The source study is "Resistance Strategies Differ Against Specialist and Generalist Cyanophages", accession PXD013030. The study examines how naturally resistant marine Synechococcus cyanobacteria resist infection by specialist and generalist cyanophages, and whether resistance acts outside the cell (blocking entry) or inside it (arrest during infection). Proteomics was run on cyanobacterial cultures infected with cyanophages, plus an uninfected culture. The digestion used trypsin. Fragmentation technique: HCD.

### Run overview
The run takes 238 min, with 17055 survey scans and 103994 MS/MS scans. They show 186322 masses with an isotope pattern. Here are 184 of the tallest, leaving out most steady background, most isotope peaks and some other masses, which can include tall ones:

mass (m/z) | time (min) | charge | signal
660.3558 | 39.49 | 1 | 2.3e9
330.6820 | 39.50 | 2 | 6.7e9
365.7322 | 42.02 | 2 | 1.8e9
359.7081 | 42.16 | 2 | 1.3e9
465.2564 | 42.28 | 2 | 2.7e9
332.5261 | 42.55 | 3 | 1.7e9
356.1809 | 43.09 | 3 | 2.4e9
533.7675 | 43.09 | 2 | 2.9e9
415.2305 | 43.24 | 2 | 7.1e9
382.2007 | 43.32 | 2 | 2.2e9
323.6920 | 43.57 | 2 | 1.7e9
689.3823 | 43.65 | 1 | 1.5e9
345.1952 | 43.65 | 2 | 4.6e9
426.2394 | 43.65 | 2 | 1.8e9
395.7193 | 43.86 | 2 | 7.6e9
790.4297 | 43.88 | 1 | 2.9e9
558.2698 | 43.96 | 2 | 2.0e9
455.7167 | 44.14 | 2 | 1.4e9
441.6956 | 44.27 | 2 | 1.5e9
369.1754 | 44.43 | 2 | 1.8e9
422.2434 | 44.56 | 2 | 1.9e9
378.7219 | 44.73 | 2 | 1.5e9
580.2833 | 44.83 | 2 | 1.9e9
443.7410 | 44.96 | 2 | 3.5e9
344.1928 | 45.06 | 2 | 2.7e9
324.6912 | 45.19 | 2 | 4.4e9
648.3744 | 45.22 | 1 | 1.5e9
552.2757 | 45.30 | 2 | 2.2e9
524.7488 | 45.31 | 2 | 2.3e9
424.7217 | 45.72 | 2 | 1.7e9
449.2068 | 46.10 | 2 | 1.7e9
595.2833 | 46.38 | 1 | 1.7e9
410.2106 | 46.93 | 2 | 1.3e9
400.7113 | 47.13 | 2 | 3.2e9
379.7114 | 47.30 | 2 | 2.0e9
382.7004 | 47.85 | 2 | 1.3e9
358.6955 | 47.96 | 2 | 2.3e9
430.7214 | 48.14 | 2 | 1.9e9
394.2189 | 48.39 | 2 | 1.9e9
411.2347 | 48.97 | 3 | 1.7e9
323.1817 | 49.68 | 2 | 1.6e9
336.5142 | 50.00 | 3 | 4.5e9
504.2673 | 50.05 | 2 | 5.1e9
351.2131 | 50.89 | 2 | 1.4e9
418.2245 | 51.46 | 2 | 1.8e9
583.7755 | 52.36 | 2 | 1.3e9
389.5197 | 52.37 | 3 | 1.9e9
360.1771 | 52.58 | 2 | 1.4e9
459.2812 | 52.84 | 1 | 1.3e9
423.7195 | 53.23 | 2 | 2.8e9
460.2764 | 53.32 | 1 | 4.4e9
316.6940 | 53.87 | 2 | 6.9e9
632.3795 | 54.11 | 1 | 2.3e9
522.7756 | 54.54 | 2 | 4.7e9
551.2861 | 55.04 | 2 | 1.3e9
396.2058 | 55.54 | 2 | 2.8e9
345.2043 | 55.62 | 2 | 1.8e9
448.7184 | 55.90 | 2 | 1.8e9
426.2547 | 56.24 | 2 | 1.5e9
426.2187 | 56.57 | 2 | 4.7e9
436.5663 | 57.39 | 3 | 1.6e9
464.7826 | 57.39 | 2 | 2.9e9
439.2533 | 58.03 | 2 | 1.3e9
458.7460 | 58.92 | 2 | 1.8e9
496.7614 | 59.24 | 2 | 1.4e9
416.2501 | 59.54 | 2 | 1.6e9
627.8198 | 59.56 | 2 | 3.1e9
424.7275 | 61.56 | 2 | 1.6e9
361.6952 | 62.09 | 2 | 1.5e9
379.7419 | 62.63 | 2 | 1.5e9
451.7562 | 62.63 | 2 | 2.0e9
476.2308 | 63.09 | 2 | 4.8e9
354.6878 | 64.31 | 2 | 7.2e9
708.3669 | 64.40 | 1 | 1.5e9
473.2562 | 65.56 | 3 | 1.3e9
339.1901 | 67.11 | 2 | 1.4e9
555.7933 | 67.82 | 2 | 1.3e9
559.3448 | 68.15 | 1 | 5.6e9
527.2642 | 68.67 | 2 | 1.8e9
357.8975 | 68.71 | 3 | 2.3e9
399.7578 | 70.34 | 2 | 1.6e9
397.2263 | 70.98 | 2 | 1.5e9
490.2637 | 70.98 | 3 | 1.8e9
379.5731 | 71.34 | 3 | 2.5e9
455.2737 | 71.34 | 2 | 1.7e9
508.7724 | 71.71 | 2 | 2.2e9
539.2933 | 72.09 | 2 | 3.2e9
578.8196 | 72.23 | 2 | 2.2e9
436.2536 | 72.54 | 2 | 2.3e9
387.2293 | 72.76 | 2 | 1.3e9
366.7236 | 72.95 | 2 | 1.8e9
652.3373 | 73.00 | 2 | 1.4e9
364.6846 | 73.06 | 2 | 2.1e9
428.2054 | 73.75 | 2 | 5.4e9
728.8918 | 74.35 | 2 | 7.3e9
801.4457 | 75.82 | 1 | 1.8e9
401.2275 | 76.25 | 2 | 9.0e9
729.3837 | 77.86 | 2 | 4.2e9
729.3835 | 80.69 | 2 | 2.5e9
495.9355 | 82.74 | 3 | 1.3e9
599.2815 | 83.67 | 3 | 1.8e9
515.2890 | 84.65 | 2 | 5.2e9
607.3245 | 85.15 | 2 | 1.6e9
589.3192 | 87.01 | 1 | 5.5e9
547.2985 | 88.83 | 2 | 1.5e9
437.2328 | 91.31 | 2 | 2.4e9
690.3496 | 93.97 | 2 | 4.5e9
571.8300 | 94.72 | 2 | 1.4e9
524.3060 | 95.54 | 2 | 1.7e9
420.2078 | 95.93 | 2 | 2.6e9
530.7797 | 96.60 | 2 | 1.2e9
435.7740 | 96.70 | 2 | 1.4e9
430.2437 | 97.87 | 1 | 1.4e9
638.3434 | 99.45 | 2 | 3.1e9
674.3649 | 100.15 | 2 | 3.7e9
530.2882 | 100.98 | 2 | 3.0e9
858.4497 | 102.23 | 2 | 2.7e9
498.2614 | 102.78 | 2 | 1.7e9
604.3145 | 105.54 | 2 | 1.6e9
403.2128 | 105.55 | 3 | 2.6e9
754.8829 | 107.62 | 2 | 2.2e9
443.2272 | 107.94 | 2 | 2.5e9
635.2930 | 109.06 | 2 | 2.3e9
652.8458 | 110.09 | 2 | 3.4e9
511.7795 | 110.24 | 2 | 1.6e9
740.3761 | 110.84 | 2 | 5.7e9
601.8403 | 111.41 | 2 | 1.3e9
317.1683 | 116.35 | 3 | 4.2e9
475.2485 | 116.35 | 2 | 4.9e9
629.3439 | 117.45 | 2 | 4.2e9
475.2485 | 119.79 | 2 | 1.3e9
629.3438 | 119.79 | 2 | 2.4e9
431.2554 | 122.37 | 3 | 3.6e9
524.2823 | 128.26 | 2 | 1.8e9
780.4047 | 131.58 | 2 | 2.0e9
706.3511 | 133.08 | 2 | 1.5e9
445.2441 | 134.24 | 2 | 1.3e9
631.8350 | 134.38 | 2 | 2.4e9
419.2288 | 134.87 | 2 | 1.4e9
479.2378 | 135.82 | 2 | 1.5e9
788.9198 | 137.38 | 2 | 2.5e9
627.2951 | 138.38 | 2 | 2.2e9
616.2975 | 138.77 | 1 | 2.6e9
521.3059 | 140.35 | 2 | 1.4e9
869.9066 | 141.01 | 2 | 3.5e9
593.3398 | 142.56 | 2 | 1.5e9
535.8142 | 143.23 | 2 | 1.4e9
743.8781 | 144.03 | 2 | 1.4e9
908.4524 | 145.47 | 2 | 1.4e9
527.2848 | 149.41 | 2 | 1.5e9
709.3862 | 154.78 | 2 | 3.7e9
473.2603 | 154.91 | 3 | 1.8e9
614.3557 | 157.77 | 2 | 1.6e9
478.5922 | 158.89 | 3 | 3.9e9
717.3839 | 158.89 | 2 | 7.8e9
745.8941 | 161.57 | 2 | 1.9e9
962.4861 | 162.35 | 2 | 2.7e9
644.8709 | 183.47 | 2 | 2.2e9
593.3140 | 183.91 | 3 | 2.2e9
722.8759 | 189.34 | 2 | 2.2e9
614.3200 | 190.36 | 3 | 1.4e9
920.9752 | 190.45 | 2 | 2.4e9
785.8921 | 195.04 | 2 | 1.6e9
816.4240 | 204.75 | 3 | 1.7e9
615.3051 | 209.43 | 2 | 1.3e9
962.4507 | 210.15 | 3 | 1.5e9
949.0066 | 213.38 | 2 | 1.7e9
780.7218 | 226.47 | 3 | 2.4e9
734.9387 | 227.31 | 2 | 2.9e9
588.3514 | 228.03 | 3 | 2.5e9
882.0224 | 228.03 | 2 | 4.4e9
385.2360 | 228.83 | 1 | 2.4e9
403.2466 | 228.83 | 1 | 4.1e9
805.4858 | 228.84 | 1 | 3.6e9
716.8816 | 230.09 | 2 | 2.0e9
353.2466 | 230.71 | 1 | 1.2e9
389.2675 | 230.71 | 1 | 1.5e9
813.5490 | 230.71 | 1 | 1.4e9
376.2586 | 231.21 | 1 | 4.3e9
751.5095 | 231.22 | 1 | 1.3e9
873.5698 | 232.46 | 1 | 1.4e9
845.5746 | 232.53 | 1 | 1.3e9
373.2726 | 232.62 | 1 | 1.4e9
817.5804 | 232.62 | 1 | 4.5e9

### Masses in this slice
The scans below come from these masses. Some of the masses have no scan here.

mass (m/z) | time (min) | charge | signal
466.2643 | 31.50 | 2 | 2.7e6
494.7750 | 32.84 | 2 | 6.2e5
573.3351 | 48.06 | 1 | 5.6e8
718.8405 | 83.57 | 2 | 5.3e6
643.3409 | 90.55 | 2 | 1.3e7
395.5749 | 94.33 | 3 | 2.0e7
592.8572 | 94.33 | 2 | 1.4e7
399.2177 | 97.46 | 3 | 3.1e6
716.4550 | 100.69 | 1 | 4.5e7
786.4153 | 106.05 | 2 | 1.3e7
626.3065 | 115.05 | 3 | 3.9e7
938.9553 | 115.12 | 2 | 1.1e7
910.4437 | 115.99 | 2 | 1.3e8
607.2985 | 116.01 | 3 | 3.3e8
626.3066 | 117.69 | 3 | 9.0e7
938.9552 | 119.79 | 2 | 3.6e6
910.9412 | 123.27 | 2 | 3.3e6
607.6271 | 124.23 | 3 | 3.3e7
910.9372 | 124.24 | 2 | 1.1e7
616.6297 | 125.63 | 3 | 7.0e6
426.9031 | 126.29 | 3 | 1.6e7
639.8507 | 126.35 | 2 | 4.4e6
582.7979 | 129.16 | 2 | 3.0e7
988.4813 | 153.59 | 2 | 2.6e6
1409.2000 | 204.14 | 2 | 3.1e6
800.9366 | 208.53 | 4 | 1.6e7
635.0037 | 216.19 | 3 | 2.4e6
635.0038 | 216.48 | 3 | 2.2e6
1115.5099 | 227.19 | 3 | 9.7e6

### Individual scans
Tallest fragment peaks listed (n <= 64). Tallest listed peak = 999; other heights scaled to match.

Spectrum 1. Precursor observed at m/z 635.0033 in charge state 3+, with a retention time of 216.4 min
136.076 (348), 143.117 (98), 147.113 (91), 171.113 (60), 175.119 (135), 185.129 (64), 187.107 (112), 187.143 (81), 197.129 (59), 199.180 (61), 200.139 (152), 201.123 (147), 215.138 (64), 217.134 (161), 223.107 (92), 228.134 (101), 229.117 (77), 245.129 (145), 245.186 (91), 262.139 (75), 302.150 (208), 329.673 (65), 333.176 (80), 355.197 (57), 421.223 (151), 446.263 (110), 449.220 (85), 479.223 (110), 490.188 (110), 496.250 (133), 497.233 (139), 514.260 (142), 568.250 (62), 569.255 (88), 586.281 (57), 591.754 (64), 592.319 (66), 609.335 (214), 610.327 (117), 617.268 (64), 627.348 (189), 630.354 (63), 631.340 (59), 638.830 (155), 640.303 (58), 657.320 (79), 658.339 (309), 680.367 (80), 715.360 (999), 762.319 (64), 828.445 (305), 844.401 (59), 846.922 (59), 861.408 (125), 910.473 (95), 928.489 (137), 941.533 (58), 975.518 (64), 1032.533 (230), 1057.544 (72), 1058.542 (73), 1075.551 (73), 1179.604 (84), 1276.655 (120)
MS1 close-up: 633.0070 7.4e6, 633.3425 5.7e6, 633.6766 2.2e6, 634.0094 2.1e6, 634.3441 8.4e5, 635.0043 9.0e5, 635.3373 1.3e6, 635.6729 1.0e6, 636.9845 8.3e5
Plausible peptides:
  QGINTIPFGFIGPDLADK, 99%
Peak annotations: y7 (715.360); y6 (658.339); y8 (828.445); y10 (1032.533); b6-H2O (609.335); internal PFG (302.150); b6 (627.348); internal PF-CO (217.134); y12^2 (638.830); internal IN-CO (200.139); internal DL-CO (201.123); internal PF (245.129); b5 (514.260); b5-NH3 (497.233); b9 (928.489); b5-H2O (496.250); y12 (1276.655); y4 (446.263); internal IN (228.134); internal GI-CO (143.117); b9-H2O (910.473); y1 (147.113); internal PFGF (449.220); y11 (1179.604); internal TI-CO (187.143); y3 (333.176); internal DL (229.117); y2 (262.139); b10-H2O 13C (1058.542); b10 (1075.551); b10-H2O (1057.544); y17^3 (592.319); y6^2 (329.673); y9 (975.518); internal LA (185.129); internal TI (215.138); internal GI (171.113); internal TI-H2O (197.129)

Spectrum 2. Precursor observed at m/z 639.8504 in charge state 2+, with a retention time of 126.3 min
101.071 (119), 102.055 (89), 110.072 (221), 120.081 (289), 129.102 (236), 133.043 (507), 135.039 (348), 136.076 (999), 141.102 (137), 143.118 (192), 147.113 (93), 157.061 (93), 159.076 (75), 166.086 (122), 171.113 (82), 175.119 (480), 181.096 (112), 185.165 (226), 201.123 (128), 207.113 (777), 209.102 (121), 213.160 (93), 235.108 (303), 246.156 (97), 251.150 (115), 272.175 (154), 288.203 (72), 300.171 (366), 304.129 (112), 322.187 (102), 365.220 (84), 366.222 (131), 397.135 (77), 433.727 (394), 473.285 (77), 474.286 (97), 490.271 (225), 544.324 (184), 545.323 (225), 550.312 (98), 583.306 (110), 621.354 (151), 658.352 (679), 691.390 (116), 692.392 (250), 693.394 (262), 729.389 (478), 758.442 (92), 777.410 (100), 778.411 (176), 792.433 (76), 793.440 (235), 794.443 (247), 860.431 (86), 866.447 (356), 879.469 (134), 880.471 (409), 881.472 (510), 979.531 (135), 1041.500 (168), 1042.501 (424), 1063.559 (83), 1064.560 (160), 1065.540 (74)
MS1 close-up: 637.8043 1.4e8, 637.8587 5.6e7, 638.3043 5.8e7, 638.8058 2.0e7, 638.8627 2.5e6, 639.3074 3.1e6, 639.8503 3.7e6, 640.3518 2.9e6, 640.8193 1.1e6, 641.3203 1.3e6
Plausible peptides:
  LWLHAPSVAER, 99%
Peak annotations: y6 (658.352); y1 (175.119); y7 (729.389); y8^2 (433.727); b2 (300.171); y8 (866.447); y9^2 (490.271); Imm-H (110.072); a2 (272.175); b5 (621.354); y9 (979.531); y10^2 (583.306); internal LHA (322.187); b4 (550.312); Imm-E (102.055)

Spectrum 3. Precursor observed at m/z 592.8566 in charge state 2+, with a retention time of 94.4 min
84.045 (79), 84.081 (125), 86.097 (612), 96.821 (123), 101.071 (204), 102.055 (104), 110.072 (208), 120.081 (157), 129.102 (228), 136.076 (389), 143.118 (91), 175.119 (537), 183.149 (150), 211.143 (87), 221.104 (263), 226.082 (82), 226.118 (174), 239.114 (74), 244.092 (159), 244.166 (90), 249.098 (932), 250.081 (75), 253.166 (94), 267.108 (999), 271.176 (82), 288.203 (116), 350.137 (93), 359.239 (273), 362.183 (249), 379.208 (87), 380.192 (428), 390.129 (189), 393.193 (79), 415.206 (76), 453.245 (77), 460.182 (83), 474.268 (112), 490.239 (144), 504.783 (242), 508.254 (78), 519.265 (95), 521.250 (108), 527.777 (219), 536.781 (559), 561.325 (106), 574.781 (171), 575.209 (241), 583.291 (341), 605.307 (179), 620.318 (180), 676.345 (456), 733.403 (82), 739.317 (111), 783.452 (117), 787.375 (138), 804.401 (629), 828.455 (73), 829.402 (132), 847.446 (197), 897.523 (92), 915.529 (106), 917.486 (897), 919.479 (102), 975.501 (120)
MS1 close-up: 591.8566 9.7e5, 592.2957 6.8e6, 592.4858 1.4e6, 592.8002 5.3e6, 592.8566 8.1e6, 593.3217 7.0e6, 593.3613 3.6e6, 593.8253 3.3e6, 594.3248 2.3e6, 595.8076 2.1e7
Plausible peptides:
  LRDQSIAIIR, 90%
Peak annotations: Imm-L/I (86.097); y1 (175.119); b5-NH3 (583.291); Imm-Q (101.071); y2 (288.203); y8 (915.529); b2-NH3 (253.166); b8 (897.523); y2-NH3 (271.176); Imm-Q-NH3 (84.045)
Further peaks fit a co-eluting peptide: EHLQAMDALR, 2+, precursor 592.30. Ions: b2 (267.108); y3 (359.239); b3 (380.192); y4 (474.268); b4 (508.254); y5 (605.307); y6 (676.345); y7 (804.401); y8 (917.486)

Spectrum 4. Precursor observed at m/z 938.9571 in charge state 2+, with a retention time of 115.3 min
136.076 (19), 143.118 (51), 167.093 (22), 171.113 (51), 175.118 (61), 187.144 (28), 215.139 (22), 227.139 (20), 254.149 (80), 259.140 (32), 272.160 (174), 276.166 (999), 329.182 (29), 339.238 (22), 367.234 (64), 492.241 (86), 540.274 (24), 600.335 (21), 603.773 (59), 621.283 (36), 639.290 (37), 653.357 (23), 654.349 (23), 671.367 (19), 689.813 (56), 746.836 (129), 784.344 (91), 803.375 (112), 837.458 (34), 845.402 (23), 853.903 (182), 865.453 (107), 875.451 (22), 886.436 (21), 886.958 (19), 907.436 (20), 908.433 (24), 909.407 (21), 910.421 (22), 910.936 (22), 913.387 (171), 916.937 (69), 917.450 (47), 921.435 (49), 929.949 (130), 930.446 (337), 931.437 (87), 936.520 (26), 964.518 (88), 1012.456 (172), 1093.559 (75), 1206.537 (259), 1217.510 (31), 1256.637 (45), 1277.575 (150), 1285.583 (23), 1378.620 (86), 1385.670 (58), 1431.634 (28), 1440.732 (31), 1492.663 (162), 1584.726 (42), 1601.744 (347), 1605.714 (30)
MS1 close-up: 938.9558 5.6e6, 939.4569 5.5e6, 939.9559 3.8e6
Plausible peptides:
  GITINTAH[+57.0215]VEYETDTR, 90%
Peak annotations: y2 (276.166); b14 (1601.744); precursor-NH3^2 (930.446); y9 (1206.537); y14^2 (853.903); b3 (272.160); y8 (1012.456); y7 (913.387); y12 (1492.663); y10 (1277.575); precursor-H2O^2 (929.949); y12^2 (746.836); y13^2 (803.375); b8 (865.453); y6 (784.344); b9 (964.518); y4 (492.241); y11 (1378.620); b3-H2O (254.149); b10 (1093.559); b4-H2O (367.234); y1 (175.118); y9^2 (603.773); b12 (1385.670); y11^2 (689.813); b2 (171.113); a2 (143.118); b14-NH3 (1584.726); y10^2 (639.290); y5 (621.283); a8 (837.458); y2-NH3 (259.140); internal TIN (329.182); internal IT-CO (187.144); a9 (936.520); b7-NH3 (654.349); b7-H2O (653.357); internal IT (215.139); b6 (600.335); b7 (671.367); Imm-Y (136.076)

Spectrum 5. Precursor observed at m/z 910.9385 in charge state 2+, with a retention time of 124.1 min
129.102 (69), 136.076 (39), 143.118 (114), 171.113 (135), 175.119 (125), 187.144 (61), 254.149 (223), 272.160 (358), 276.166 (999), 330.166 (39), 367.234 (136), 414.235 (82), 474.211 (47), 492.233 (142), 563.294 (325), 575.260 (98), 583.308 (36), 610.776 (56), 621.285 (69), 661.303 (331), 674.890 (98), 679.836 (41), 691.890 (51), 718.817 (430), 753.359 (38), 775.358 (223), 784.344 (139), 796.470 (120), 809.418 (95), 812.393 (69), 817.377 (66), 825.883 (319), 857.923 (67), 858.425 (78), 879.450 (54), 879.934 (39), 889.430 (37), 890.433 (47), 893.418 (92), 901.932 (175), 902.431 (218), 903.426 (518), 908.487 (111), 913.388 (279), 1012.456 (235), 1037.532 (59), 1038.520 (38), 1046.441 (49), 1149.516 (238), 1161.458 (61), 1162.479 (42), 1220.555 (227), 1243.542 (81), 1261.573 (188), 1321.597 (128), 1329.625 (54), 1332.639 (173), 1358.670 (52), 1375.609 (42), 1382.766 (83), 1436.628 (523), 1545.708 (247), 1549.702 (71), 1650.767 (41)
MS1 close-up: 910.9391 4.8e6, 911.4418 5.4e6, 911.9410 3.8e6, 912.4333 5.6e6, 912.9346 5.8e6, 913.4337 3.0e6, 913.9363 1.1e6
Against scan 4, the neutral mass is about 56.04 Da lighter. Recurring here: that scan's b2, b3, y1, y2, y5, y6, y7 and y8. Shifted by that mass: that scan's b8 to 809.418, b9 to 908.487, b10 to 1037.532, b12 to 1329.625, b14 to 1545.708.
Plausible peptides:
  GITIN[+0.9840]TAHVEYETDTR, 99%
Peak annotations: y2 (276.166); y12 (1436.628); y12^2 (718.817); b3 (272.160); y11^2 (661.303); y14^2 (825.883); y7 (913.388); b14 (1545.708); y9 (1149.516); y8 (1012.456); y10 (1220.555); b3-H2O (254.149); y13^2 (775.358); precursor-NH3^2 (902.431); precursor-H2O^2 (901.932); y6 (784.344); b4-H2O (367.234); b2 (171.113); y11 (1321.597); y1 (175.119); a2 (143.118); b9 (908.487); y9^2 (575.260); b8 (809.418); y13 (1549.702); y5 (621.285); y14-NH3^2 (817.377); b10 (1037.532); y10^2 (610.776); b12 (1329.625); y14 (1650.767); Imm-Y (136.076); internal TIN[+0.9840] (330.166); b6-H2O (583.308)

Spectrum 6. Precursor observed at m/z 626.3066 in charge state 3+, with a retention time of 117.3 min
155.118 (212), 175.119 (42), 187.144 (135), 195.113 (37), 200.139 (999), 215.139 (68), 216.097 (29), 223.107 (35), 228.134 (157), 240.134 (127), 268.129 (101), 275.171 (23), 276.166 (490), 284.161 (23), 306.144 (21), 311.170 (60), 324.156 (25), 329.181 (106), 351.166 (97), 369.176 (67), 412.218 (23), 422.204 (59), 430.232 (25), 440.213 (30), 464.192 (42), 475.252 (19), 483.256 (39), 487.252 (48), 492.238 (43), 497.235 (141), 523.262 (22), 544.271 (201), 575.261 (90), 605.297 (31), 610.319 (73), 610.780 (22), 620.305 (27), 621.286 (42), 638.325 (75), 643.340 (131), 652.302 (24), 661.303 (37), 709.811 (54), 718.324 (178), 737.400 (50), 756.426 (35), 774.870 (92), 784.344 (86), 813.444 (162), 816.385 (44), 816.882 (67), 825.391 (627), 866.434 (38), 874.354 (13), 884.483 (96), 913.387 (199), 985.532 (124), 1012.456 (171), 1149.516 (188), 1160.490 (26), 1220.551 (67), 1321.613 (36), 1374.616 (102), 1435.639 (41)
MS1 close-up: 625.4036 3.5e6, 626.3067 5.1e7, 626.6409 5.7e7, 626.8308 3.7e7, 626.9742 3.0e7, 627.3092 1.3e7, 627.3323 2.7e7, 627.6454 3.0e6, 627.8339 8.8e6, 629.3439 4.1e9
Same neutral mass as scan 4, at another charge, but 2 min later. A modification may sit on another residue here, which would move the fragments between the two sites. Recurring here: scan 4's y1, y2, y4, y5, y6, y7 and y8.
Plausible peptides:
  [+57.0215]-GITINTAHVEYETDTR, 65%
Peak annotations: a2 (200.139); y14^2 (825.391); y2 (276.166); y7 (913.387); y9 (1149.516); y12^2 (718.324); y8 (1012.456); b2 (228.134); internal IT-CO (187.144); b3 (329.181); y13^2 (774.870); y9^2 (575.261); y6 (784.344); internal IT (215.139); y14-NH3^2 (816.882); y10 (1220.551); b3-H2O (311.170); y12-NH3^2 (709.811); y14-H2O^2 (816.385); y4 (492.238); y1 (175.119); y5 (621.286); y12 (1435.639); y11^2 (661.303); internal NT (216.097); precursor-H2O^3 (620.305); internal TINT (430.232); y11-H2O^2 (652.302); y10^2 (610.780)

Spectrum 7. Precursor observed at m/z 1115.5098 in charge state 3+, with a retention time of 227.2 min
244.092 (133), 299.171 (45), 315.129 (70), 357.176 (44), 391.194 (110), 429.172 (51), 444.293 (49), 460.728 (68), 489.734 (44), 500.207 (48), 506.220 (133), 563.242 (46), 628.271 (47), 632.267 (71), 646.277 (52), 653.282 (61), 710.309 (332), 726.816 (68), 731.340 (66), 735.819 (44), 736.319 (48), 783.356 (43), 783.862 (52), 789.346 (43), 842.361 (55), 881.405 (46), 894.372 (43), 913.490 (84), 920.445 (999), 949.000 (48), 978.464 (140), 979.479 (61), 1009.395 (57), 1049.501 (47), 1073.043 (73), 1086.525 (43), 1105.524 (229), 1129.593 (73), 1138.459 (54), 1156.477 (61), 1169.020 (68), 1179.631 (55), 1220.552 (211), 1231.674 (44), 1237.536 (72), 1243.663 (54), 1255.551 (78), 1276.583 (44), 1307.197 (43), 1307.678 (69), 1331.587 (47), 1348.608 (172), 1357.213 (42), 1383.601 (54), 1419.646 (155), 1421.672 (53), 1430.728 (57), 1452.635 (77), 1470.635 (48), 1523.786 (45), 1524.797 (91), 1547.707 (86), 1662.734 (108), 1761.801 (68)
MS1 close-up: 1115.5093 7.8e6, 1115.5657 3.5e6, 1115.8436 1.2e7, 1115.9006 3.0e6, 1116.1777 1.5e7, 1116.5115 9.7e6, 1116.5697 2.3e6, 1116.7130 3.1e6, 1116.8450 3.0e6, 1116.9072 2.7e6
Plausible peptides:
  FDGTAATTEDFVQSIVDGAAQDGQPLGFDSER, 99%
Peak annotations: y8 (920.445); y6 (710.309); y10 (1105.524); y11 (1220.552); y12 (1348.608); y13 (1419.646); internal QD (244.092); y4 (506.220); y3 (391.194); y16 (1662.734); y15 (1547.707); b12 (1255.551); b14-H2O (1452.635); b12-H2O (1237.536); internal AQD (315.129); y17 (1761.801); y8^2 (460.728); b11 (1156.477); y5 (653.282); b11-H2O (1138.459); b13 (1383.601); b7-H2O (646.277); internal QDGQ (429.172); b14 (1470.635); y12-NH3 (1331.587); y17^2 (881.405); b6 (563.242)

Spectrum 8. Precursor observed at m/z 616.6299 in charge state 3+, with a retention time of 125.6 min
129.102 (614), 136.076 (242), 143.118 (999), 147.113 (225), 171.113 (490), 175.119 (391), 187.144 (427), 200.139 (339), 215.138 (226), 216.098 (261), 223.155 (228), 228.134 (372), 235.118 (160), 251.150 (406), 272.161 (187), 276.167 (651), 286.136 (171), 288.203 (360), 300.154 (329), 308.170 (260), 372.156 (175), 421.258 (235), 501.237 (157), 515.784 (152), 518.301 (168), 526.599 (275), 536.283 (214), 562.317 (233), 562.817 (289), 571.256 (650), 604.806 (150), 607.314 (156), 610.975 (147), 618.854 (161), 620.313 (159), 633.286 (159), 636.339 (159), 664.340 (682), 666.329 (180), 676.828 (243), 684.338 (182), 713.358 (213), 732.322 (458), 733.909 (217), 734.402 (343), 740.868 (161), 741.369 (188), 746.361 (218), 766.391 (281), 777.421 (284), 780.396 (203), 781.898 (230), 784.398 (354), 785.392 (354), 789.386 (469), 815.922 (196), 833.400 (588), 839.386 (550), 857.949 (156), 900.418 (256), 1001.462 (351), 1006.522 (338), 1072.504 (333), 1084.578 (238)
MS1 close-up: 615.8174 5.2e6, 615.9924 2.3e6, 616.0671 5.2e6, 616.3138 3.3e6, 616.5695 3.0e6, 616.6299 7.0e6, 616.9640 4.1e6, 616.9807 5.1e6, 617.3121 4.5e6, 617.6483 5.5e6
Plausible peptides:
  GITINTAHVEYET[+27.9949]DTR, 20%
  GITINT[+27.9949]AHVEYETDTR, 15%
Same sequence; the site is what is uncertain.
Peak annotations for the first candidate: a2 (143.118); y2 (276.167); y14^2 (839.386); b2 (171.113); y12^2 (732.322); y1 (175.119); internal AHV (308.170); Imm-Y (136.076); b3 (272.161)

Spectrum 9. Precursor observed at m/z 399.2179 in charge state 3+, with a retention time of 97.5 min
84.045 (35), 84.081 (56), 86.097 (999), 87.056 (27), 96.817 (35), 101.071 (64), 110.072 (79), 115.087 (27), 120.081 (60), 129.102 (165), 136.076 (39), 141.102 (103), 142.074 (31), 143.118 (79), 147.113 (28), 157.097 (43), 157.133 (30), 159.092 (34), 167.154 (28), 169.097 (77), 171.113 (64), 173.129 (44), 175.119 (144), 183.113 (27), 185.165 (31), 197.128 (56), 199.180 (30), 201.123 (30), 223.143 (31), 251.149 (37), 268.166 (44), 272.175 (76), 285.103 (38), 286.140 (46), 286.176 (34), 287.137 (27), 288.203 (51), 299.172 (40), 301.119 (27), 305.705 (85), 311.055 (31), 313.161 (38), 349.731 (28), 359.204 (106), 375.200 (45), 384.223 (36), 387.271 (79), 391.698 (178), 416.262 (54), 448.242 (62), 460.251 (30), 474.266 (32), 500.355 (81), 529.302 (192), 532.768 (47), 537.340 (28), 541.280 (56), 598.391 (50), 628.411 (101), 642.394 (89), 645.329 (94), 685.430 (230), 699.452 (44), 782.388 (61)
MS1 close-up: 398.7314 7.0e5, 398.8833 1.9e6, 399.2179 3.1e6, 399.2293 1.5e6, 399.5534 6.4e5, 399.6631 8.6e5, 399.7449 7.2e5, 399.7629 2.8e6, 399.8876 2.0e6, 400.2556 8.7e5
Plausible peptides:
  IWLHNDQIR with an M+1 precursor, 99%
Peak annotations: Imm-L/I (86.097); y6^2 (391.698); y1 (175.119); y5 (645.329); Imm-H (110.072); a2 (272.175); Imm-Q (101.071); y7^2 (448.242); y6 (782.388); y8^2 (541.280); y3 (416.262); y2 (288.203); y8-NH3^2 (532.768); internal LH (251.149); Imm-Q-NH3 (84.045); Imm-W (159.092); Imm-N (87.056)

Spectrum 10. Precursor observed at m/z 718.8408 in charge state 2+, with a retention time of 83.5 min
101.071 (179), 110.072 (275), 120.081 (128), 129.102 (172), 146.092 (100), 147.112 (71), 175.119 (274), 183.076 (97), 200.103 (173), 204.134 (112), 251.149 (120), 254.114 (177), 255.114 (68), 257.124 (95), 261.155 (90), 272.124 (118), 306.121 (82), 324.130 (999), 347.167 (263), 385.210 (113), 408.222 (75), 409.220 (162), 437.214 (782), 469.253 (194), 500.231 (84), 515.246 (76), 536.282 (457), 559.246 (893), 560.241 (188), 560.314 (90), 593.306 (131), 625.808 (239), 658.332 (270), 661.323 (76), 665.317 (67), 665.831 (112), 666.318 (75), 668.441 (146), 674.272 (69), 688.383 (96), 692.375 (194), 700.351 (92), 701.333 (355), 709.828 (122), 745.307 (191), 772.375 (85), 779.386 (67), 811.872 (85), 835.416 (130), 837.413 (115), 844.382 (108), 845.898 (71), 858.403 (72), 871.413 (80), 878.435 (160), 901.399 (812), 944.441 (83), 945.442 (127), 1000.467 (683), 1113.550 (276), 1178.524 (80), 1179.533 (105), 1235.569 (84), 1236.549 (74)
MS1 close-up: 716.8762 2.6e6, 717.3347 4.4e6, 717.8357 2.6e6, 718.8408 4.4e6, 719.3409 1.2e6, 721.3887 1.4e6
Plausible peptides:
  DAHLVGVADPDGDR, 99%
Peak annotations: b3 (324.130); y5 (559.246); y9 (901.399); b4 (437.214); y10 (1000.467); b5 (536.282); y11 (1113.550); Imm-H (110.072); y1 (175.119); y3 (347.167); y12^2 (625.808); b7 (692.375); y7 (745.307); a4 (409.220); b9 (878.435); b6 (593.306); internal HL (251.149); y8 (844.382); b3-H2O (306.121); y13^2 (661.323); y6 (674.272)

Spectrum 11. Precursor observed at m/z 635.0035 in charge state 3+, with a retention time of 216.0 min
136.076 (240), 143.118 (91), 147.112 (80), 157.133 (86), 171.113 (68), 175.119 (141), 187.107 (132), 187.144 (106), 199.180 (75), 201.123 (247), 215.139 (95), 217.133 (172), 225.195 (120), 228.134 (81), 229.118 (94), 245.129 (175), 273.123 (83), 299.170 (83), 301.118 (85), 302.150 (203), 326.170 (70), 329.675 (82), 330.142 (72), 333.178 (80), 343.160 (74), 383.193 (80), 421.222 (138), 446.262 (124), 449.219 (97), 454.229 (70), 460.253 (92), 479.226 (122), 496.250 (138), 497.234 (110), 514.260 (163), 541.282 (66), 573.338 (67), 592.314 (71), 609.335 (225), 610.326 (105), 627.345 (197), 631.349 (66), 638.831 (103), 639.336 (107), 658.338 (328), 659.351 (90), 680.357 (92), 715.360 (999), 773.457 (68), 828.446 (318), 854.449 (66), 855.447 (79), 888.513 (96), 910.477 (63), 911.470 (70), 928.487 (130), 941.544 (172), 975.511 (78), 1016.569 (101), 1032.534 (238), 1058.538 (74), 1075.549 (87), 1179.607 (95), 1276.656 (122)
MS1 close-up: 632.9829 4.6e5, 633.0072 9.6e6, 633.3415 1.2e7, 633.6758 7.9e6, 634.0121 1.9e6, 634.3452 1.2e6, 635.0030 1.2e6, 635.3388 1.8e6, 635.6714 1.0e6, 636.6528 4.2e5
Same precursor as scan 1 and at about the same time. Shared peaks include scan 1's y7, y8, y9, y10, y11, y12, y12^2 and y17^3.
Plausible peptides:
  QGINTIPFGFIGPDLADK, 99%
Peak annotations: y7 (715.360); y6 (658.338); y8 (828.446); internal DL-CO (201.123); y10 (1032.534); b6-H2O (609.335); internal PFG (302.150); b6 (627.345); internal PF (245.129); internal PF-CO (217.133); b5 (514.260); b5-H2O (496.250); b9 (928.487); y4 (446.262); y12 (1276.656); b5-NH3 (497.234); y12^2 13C (639.336); internal TI-CO (187.144); y12^2 (638.831); internal PFGF (449.219); internal TI (215.139); y11 (1179.607); internal DL (229.118); internal GI-CO (143.118); b10 (1075.549); b3 (299.170); y6^2 (329.675); internal IN (228.134); y1 (147.112); internal IGPD (383.193); y3 (333.178); y9 (975.511); b10-NH3 (1058.538); y17^3 (592.314); internal PDL (326.170); internal GI (171.113); b9-H2O (910.477)

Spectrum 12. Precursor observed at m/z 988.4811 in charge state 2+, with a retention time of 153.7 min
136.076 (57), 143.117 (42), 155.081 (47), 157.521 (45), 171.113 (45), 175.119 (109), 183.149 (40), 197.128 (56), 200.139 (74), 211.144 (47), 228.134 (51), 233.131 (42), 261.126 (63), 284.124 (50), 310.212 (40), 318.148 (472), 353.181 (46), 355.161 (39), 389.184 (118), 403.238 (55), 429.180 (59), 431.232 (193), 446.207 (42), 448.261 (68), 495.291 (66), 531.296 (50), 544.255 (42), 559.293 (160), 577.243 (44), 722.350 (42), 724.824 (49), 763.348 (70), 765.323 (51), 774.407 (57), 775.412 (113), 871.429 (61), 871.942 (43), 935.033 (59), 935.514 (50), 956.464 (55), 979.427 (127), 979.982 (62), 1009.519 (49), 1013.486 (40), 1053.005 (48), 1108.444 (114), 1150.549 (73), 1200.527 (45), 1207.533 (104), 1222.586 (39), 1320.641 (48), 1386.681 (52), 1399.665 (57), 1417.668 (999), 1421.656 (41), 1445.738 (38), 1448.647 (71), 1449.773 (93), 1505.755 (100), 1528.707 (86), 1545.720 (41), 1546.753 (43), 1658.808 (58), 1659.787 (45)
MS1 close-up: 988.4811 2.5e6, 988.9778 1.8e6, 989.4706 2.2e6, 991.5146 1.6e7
Plausible peptides:
  GLM[+15.9949]LQPIVESESVDEDAK, 99%
Peak annotations: y13 (1417.668); b3 (318.148); b4 (431.232); b5 (559.293); y9 (979.427); internal M[+15.9949]LQ (389.184); y11 (1207.533); y14-NH3 (1528.707); y2-H2O (200.139); y7 (763.348); b5-CH4SO (495.291); internal LM[+15.9949] (261.126); y15 (1658.808); y13-H2O (1399.665); a4 (403.238); a5 (531.296); internal PI (211.144); b2 (171.113); y5 (577.243); a2 (143.117); internal LM[+15.9949]-CO (233.131); y14 (1545.720); internal PI-CO (183.149); internal PIV (310.212)

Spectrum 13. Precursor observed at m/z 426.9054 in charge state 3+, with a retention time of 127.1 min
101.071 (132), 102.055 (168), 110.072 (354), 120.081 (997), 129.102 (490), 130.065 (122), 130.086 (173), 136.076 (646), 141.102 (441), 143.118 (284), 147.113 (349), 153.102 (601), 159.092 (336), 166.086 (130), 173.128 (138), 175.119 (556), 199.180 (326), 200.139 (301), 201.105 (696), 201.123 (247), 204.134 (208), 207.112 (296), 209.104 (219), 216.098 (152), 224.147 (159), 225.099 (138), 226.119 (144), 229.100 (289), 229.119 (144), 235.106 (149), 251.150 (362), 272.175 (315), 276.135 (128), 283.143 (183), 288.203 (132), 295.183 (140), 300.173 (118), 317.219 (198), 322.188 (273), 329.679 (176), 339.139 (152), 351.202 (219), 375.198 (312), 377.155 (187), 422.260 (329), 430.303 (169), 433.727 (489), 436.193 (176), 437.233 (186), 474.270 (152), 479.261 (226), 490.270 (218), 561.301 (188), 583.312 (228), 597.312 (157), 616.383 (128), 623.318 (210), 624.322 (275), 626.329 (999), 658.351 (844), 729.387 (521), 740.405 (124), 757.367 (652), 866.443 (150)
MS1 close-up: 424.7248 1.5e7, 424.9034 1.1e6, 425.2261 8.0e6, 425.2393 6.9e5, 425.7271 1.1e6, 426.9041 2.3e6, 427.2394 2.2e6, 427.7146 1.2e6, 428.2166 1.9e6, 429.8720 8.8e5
Same neutral mass as scan 2, at another charge. The peaks in common include scan 2's b2, y1, y6, y7, y8, y8^2, y9^2 and y10^2.
Plausible peptides:
  LWLHAPSVAER, 90%
Peak annotations: y6 (658.351); y1 (175.119); y7 (729.387); y8^2 (433.727); Imm-H (110.072); Imm-W (159.092); a2 (272.175); y3 (375.198); internal LHA (322.188); y10^2 (583.312); y9^2 (490.270); y5 (561.301); internal WLH (437.233); y6^2 (329.679); Imm-E (102.055); y4 (474.270); y8 (866.443); b2 (300.173)

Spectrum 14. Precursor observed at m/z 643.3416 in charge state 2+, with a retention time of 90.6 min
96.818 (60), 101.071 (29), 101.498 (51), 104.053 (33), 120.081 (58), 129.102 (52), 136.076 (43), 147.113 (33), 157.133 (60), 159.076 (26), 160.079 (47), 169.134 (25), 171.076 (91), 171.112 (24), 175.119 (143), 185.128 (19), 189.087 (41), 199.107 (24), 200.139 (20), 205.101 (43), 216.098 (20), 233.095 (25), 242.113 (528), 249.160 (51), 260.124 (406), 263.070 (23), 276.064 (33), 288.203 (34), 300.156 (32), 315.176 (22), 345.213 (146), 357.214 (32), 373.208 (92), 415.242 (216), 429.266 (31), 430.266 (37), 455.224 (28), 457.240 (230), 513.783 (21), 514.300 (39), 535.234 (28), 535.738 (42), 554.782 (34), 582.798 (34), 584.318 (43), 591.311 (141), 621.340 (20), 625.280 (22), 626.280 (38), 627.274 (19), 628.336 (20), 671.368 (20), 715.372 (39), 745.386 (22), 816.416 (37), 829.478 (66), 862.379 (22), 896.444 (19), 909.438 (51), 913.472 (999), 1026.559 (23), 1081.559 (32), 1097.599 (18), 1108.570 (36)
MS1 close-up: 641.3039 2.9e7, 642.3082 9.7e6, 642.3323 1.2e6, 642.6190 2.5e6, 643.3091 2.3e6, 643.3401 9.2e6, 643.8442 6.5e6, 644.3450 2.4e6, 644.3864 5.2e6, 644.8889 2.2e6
Plausible peptides:
  STAIPTSNPELR, 99%
Peak annotations: y8 (913.472); b3-H2O (242.113); b3 (260.124); y8^2 (457.240); a4 (345.213); y1 (175.119); y11-NH3^2 (591.311); b4 (373.208); b2-H2O (171.076); internal AI-CO (157.133); b2 (189.087); y6 (715.372); y4 (514.300); internal PTSNPE (626.280); y7 (816.416); y2 (288.203); internal PT (199.107); internal PT-CO (171.112); y9 (1026.559); y9^2 (513.783); y5 (628.336); internal AI (185.128); y8-NH3 (896.444); y10 (1097.599)

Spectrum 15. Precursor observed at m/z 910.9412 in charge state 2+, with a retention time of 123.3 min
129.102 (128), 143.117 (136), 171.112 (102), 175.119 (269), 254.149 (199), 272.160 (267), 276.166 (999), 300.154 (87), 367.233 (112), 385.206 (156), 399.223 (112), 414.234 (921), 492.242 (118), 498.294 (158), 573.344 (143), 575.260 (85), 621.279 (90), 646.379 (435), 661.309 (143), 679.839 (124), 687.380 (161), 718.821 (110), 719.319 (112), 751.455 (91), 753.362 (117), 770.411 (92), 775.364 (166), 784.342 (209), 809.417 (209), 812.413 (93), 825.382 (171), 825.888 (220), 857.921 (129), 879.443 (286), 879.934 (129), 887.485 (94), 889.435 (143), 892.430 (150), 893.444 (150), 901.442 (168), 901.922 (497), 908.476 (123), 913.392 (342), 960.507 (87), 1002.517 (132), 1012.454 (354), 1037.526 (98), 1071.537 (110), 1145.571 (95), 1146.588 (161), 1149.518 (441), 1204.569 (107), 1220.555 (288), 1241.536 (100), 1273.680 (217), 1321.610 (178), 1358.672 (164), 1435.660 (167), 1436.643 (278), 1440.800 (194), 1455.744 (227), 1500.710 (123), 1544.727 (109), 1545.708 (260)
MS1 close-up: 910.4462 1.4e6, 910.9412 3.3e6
Same precursor as scan 5. The peaks in common include scan 5's y9^2, y10, y11, y11^2, y12, y12^2, y13^2 and y14^2.
Plausible peptides:
  GITIN[+0.9840]TAHVEYETDTR, 90%
Peak annotations: y2 (276.166); precursor-H2O^2 (901.922); y9 (1149.518); y8 (1012.454); y7 (913.392); y10 (1220.555); y12 (1436.643); y1 (175.119); b3 (272.160); b14 (1545.708); y14^2 (825.888); y6 (784.342); b8 (809.417); b3-H2O (254.149); y11 (1321.610); y13^2 (775.364); y11^2 (661.309); a2 (143.117); b9 (908.476); y4 (492.242); y12^2 13C (719.319); b4-H2O (367.233); y12^2 (718.821); b2 (171.112); b10 (1037.526); y5 (621.279); y9^2 (575.260)

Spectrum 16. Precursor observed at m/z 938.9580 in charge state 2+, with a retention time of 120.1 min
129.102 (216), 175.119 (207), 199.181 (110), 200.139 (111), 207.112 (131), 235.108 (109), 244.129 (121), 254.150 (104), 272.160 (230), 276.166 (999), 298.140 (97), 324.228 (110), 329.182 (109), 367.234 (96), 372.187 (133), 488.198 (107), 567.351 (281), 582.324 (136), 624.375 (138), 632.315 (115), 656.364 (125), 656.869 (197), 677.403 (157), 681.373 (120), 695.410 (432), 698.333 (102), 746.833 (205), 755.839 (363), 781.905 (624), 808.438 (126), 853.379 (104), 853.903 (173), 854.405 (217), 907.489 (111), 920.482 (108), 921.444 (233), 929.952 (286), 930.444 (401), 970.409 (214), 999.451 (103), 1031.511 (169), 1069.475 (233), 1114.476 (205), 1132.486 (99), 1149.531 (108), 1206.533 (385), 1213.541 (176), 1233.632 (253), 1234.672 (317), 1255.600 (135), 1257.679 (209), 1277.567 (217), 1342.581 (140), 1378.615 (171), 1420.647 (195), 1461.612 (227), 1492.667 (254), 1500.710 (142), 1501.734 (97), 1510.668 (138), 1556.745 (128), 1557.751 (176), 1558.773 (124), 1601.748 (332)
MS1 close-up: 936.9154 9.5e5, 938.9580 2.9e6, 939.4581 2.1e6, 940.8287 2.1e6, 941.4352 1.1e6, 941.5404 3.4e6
Plausible peptides:
  GITINTAHVEYETD[+57.0215]TR, 25%
  GITINTAHVEYE[+57.0215]TDTR, 25%
  GITINTAHVE[+57.0215]YETDTR, 25%
Same sequence; the site is what is uncertain.
Peak annotations for the first candidate: y2 (276.166); precursor-NH3^2 (930.444); y9 (1206.533); b14 (1601.748); precursor-H2O^2 (929.952); y12 (1492.667); y8 (1069.475); b3 (272.160); y10 (1277.567); y14^2 13C (854.405); y7 (970.409); y1 (175.119); y12^2 (746.833); y14^2 (853.903); y11 (1378.615); b6-H2O (582.324); b8 (808.438); b9 (907.489); internal TIN (329.182); b3-H2O (254.150); b4-H2O (367.234)

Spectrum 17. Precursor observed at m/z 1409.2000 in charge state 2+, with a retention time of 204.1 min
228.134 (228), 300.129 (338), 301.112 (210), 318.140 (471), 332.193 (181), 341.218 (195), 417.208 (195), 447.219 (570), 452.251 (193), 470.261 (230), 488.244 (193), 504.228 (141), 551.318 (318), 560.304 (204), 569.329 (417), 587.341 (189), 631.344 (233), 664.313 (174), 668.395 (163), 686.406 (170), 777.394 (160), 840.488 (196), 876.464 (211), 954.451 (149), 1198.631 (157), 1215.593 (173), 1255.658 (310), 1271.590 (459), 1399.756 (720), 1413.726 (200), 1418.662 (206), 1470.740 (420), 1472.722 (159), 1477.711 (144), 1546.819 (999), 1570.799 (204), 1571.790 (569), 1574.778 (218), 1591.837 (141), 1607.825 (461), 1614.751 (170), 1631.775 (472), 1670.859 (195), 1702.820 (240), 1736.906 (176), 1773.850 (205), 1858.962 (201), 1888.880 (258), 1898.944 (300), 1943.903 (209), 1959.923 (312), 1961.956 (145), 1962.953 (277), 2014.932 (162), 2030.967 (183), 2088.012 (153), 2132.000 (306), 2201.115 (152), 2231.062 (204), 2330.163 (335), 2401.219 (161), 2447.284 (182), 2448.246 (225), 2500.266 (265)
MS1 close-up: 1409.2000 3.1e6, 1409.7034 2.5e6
Plausible peptides:
  SVVTTVVTAADAAGRFPSQNDLEAVQGN, 99%
Peak annotations: b16 (1546.819); b15 (1399.756); y15 (1631.775); y3 (318.140); y12 (1271.590); b6-H2O (569.329); y3-H2O (300.129); b23 (2330.163); y19 (1959.923); y21 (2132.000); b25 (2500.266); y18 (1888.880); y16 (1702.820); b5-H2O (470.261); internal VQ (228.134); y14 (1574.778); y3-NH3 (301.112); y13 (1418.662); y17 (1773.850); y22 (2231.062); b19 (1858.962); b9-H2O (840.488); y4 (417.208); y5 (488.244); b6 (587.341); y20 (2030.967); b7 (686.406); y15-NH3 (1614.751); b7-H2O (668.395); b24 (2401.219); b21 (2088.012); b22 (2201.115)

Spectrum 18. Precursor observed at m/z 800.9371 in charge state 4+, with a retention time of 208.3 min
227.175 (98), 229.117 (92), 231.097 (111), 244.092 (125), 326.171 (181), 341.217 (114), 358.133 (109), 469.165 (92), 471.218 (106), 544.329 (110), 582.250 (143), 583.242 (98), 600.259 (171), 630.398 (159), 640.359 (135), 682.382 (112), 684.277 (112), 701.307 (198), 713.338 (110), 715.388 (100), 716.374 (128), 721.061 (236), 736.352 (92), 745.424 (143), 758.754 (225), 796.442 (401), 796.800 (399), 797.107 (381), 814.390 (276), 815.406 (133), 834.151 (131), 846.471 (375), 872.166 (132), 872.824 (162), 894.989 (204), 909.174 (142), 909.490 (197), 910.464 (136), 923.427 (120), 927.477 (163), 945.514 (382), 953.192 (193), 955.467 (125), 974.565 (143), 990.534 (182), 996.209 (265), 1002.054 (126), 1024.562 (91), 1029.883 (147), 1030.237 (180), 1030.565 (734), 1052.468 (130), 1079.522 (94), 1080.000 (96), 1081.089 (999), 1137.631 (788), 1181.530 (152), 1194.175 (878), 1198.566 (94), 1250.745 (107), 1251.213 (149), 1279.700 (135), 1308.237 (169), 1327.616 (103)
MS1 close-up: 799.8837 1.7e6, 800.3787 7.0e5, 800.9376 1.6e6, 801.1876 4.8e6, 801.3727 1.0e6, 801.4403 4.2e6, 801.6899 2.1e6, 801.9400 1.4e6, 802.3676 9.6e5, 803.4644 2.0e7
Plausible peptides:
  LTEDQNIIITGLTSEKVEELKTDTLLQR, 99%
Peak annotations: y19^2 (1081.089); y21^2 (1194.175); y20^2 (1137.631); y18^2 (1030.565); y21^3 (796.442); y16^2 (945.514); y7 (846.471); b7 (814.390); y26^3 (996.209); y19^3 (721.061); y20^3 (758.754); y15^2 (894.989); b6 (701.307); y25^3 (953.192); b3-H2O (326.171); b8 (927.477); y5 (630.398); y27^3 (1029.883); y6 (745.424); y8 (974.565); b8-NH3 (910.464); y23^3 (872.166); y22^3 (834.151); y17^2 (1002.054); internal DQ (244.092); internal NII (341.217); b6-NH3 (684.277); internal TE (231.097); y9^2 (544.329); internal DQN (358.133); internal DQNI (471.218); internal II (227.175); internal VE (229.117)

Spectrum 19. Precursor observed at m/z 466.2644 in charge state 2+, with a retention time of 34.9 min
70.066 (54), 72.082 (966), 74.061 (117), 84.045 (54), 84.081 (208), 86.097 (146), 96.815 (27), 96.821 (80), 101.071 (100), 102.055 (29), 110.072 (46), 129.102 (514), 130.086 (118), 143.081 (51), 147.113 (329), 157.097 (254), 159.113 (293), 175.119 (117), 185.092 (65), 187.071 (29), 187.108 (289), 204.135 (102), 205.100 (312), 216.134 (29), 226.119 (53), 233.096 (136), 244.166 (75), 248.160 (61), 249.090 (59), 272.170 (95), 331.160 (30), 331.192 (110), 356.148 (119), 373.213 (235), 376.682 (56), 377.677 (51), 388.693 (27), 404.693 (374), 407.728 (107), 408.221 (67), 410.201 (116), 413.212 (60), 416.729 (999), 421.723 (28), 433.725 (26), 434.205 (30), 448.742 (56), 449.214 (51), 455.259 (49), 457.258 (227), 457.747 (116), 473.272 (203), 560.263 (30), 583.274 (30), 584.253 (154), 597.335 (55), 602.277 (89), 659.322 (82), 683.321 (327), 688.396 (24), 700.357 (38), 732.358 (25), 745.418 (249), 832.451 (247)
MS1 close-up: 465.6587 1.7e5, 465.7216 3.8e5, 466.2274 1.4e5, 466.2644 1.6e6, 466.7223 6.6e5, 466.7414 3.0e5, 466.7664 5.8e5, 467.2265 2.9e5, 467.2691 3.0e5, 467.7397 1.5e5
Plausible peptides:
  VSGSKPTQK, 98%
Peak annotations: y8^2 (416.729); Imm-V (72.082); y1-H2O (129.102); y1 (147.113); a2 (159.113); b2 (187.108); y7 (745.418); y8 (832.451); y7^2 (373.213); precursor-H2O^2 (457.258); Imm-K-NH3 (84.081); y4 (473.272); y1-NH3 (130.086); Imm-T (74.061); precursor-NH3^2 (457.747); y8-H2O^2 (407.728); Imm-Q (101.071); Imm-P (70.066); Imm-Q-NH3 (84.045); b3-H2O (226.119); y4-H2O (455.259); b4 (331.160); a3 (216.134); y6 (688.396)

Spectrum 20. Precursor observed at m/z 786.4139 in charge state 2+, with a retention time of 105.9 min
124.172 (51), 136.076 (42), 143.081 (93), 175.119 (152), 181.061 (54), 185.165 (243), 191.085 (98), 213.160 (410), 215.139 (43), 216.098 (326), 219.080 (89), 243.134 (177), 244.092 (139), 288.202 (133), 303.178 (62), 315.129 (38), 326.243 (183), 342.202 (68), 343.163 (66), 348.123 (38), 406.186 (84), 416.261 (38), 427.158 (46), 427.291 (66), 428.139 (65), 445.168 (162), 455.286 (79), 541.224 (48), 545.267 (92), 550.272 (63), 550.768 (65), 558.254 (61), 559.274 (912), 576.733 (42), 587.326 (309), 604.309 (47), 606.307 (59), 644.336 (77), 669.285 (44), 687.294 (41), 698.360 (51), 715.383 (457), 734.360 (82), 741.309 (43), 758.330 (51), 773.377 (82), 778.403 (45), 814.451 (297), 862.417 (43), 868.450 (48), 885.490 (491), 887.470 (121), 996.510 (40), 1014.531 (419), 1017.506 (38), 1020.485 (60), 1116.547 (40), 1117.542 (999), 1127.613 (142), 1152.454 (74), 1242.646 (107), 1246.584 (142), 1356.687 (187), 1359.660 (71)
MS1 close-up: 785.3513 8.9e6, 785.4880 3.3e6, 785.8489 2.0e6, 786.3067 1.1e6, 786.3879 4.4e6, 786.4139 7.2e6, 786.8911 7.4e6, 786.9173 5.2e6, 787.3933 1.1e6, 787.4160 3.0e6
Plausible peptides:
  LVLEPGTQQTVAC[+57.0215]R, 99%
Peak annotations: y10 (1117.542); y10^2 (559.274); b2 (213.160); a2 (185.165); b3 (326.243); internal LE (243.134); y1 (175.119); y11 (1246.584); y3 (406.186); y6 (734.360); b4 (455.286); y12 (1359.660); internal VLE (342.202); a4 (427.291); y10-H2O^2 (550.272); y9 (1020.485); y5 (606.307); y7 (862.417); internal LE-CO (215.139)

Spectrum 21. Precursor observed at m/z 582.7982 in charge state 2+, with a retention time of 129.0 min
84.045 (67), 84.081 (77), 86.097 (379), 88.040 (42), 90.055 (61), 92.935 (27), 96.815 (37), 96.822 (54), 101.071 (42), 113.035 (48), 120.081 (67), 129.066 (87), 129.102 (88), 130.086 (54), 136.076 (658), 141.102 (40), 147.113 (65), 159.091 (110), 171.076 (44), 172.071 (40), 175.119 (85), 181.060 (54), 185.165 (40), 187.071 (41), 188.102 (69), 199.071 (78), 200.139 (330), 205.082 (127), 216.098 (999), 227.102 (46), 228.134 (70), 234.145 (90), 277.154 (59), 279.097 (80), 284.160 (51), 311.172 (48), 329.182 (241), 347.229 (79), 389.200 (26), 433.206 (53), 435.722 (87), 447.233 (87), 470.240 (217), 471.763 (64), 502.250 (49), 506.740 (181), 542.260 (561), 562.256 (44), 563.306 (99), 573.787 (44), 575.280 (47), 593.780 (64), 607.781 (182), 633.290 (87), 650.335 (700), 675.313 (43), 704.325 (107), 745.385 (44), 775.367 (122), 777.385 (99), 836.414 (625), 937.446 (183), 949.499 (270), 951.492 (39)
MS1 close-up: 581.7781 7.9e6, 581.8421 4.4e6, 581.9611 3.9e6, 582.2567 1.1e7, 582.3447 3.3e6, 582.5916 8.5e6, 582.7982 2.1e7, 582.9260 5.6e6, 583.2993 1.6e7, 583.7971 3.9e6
Plausible peptides:
  TNLWSSELSK, 99%
Peak annotations: b2 (216.098); y6 (650.335); y7 (836.414); Imm-L/I (86.097); internal NL-CO (200.139); y8 (949.499); b3 (329.182); Imm-W (159.091); y5 (563.306); y2 (234.145); y1-H2O (129.102); y3 (347.229); b2-NH3 (199.071); Imm-K-NH3 (84.081); internal NL (228.134); a2 (188.102); Imm-E-H2O (84.045); y1 (147.113); y1-NH3 (130.086); b3-H2O (311.172); precursor-H2O^2 (573.787)

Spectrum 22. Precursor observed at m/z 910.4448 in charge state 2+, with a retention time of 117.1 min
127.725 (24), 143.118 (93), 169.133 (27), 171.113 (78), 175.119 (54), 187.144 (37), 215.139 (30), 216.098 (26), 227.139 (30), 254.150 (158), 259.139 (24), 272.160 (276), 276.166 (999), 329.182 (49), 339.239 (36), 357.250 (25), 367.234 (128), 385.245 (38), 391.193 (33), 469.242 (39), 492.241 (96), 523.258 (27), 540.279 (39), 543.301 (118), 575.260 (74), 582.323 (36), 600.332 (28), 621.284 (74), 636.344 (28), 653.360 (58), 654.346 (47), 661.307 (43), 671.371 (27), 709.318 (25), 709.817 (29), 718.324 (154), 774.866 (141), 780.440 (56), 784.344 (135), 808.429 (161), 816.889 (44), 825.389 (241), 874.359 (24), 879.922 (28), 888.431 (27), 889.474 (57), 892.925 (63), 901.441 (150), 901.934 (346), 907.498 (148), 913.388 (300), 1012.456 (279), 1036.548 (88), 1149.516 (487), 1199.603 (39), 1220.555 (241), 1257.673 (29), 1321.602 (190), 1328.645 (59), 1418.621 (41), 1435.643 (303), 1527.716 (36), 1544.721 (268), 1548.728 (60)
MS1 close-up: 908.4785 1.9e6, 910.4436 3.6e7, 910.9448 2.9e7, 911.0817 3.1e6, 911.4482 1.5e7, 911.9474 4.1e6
Against scan 4, this peptide measures about 57.02 Da lighter. The peaks in common include scan 4's b7, y1, y2, y4, y5, y6, y7 and y8. Moved by the same mass: that scan's b8 to 808.429, b9 to 907.498, b10 to 1036.548, b12 to 1328.645, b14 to 1544.721.
Plausible peptides:
  GITINTAHVEYETDTR, 99%
Peak annotations: y2 (276.166); y9 (1149.516); precursor-NH3^2 (901.934); y12 (1435.643); y7 (913.388); y8 (1012.456); b3 (272.160); b14 (1544.721); y10 (1220.555); y14^2 (825.389); y11 (1321.602); b8 (808.429); b3-H2O (254.150); y12^2 (718.324); precursor-H2O^2 (901.441); b9 (907.498); y13^2 (774.866); y6 (784.344); b4-H2O (367.234); y4 (492.241); a2 (143.118); b10 (1036.548); b2 (171.113); y9^2 (575.260); y5 (621.284); y13 (1548.728); b12 (1328.645); b7-H2O (653.360); a8 (780.440); y1 (175.119); internal TIN (329.182); b7-NH3 (654.346); y11^2 (661.307); y12-NH3 (1418.621); b11 (1199.603); b4 (385.245); internal IT-CO (187.144); b6-H2O (582.323); y3 (391.193); internal IT (215.139); y12-NH3^2 (709.817); b6 (600.332); b7 (671.371); internal NT (216.098); a4 (357.250); y12-H2O^2 (709.318); y2-NH3 (259.139)

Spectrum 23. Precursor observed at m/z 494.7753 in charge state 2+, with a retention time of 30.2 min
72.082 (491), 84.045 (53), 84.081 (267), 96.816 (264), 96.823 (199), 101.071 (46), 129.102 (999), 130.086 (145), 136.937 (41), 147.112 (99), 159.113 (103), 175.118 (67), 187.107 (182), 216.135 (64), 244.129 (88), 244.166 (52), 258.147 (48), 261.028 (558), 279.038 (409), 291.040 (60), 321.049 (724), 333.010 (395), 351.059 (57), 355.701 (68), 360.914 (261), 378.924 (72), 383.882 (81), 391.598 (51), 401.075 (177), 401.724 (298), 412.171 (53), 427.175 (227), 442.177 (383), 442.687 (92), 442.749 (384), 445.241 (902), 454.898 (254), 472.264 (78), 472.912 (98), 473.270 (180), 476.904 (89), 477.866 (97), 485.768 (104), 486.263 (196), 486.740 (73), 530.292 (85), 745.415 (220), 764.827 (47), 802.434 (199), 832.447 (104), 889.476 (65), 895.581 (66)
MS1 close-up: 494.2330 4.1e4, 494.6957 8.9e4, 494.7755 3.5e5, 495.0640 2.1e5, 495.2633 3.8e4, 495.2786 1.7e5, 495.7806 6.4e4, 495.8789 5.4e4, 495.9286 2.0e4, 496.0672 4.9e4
Compared with scan 19, the neutral mass is about 57.02 Da heavier. The peaks in common include scan 19's b2, y1 and y4. Moved by the same mass, divided by the ion's charge: that scan's y6 to 745.415, y7 to 802.434, y7^2 to 401.724, y8 to 889.476, y8^2 to 445.241.
Plausible peptides:
  VSGSK[+57.0215]PTQK, 70%
Peak annotations: y1-H2O (129.102); y8^2 (445.241); Imm-V (72.082); y7^2 (401.724); Imm-K-NH3 (84.081); y6 (745.415); y7 (802.434); precursor-NH3^2 (486.263); b2 (187.107); y4 (473.270); y1-NH3 (130.086); precursor-H2O^2 (485.768); a2 (159.113); y1 (147.112); b3 (244.129); y8 (889.476); a3 (216.135); Imm-Q-NH3 (84.045); y2-NH3 (258.147); Imm-Q (101.071)

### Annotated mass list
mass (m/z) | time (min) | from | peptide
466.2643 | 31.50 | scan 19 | VSGSKPTQK
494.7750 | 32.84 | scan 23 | VSGSK[+57.0215]PTQK (uncertain)
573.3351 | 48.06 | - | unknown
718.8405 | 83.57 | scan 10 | DAHLVGVADPDGDR
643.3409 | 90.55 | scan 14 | STAIPTSNPELR
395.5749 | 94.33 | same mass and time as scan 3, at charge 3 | LRDQSIAIIR
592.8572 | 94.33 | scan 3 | LRDQSIAIIR
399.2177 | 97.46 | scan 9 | IWLHNDQIR with an M+1 precursor
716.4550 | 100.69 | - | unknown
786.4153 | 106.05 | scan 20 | LVLEPGTQQTVAC[+57.0215]R
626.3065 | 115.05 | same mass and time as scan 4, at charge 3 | GITINTAH[+57.0215]VEYETDTR
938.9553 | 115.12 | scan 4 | GITINTAH[+57.0215]VEYETDTR
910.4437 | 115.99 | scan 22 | GITINTAHVEYETDTR
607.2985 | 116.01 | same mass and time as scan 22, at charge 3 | GITINTAHVEYETDTR
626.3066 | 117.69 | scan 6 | [+57.0215]-GITINTAHVEYETDTR (uncertain)
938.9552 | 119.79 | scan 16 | GITINTAHVEYETD[+57.0215]TR (only a guess)
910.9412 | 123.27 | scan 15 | GITIN[+0.9840]TAHVEYETDTR
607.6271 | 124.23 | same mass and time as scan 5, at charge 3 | GITIN[+0.9840]TAHVEYETDTR
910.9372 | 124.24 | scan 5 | GITIN[+0.9840]TAHVEYETDTR
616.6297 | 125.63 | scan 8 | GITINTAHVEYET[+27.9949]DTR (only a guess)
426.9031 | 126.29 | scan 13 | LWLHAPSVAER
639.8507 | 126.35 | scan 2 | LWLHAPSVAER
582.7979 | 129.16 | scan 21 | TNLWSSELSK
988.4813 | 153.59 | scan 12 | GLM[+15.9949]LQPIVESESVDEDAK
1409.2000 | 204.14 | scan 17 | SVVTTVVTAADAAGRFPSQNDLEAVQGN
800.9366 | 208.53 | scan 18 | LTEDQNIIITGLTSEKVEELKTDTLLQR
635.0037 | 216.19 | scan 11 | QGINTIPFGFIGPDLADK
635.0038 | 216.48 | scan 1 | QGINTIPFGFIGPDLADK
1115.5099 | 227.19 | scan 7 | FDGTAATTEDFVQSIVDGAAQDGQPLGFDSER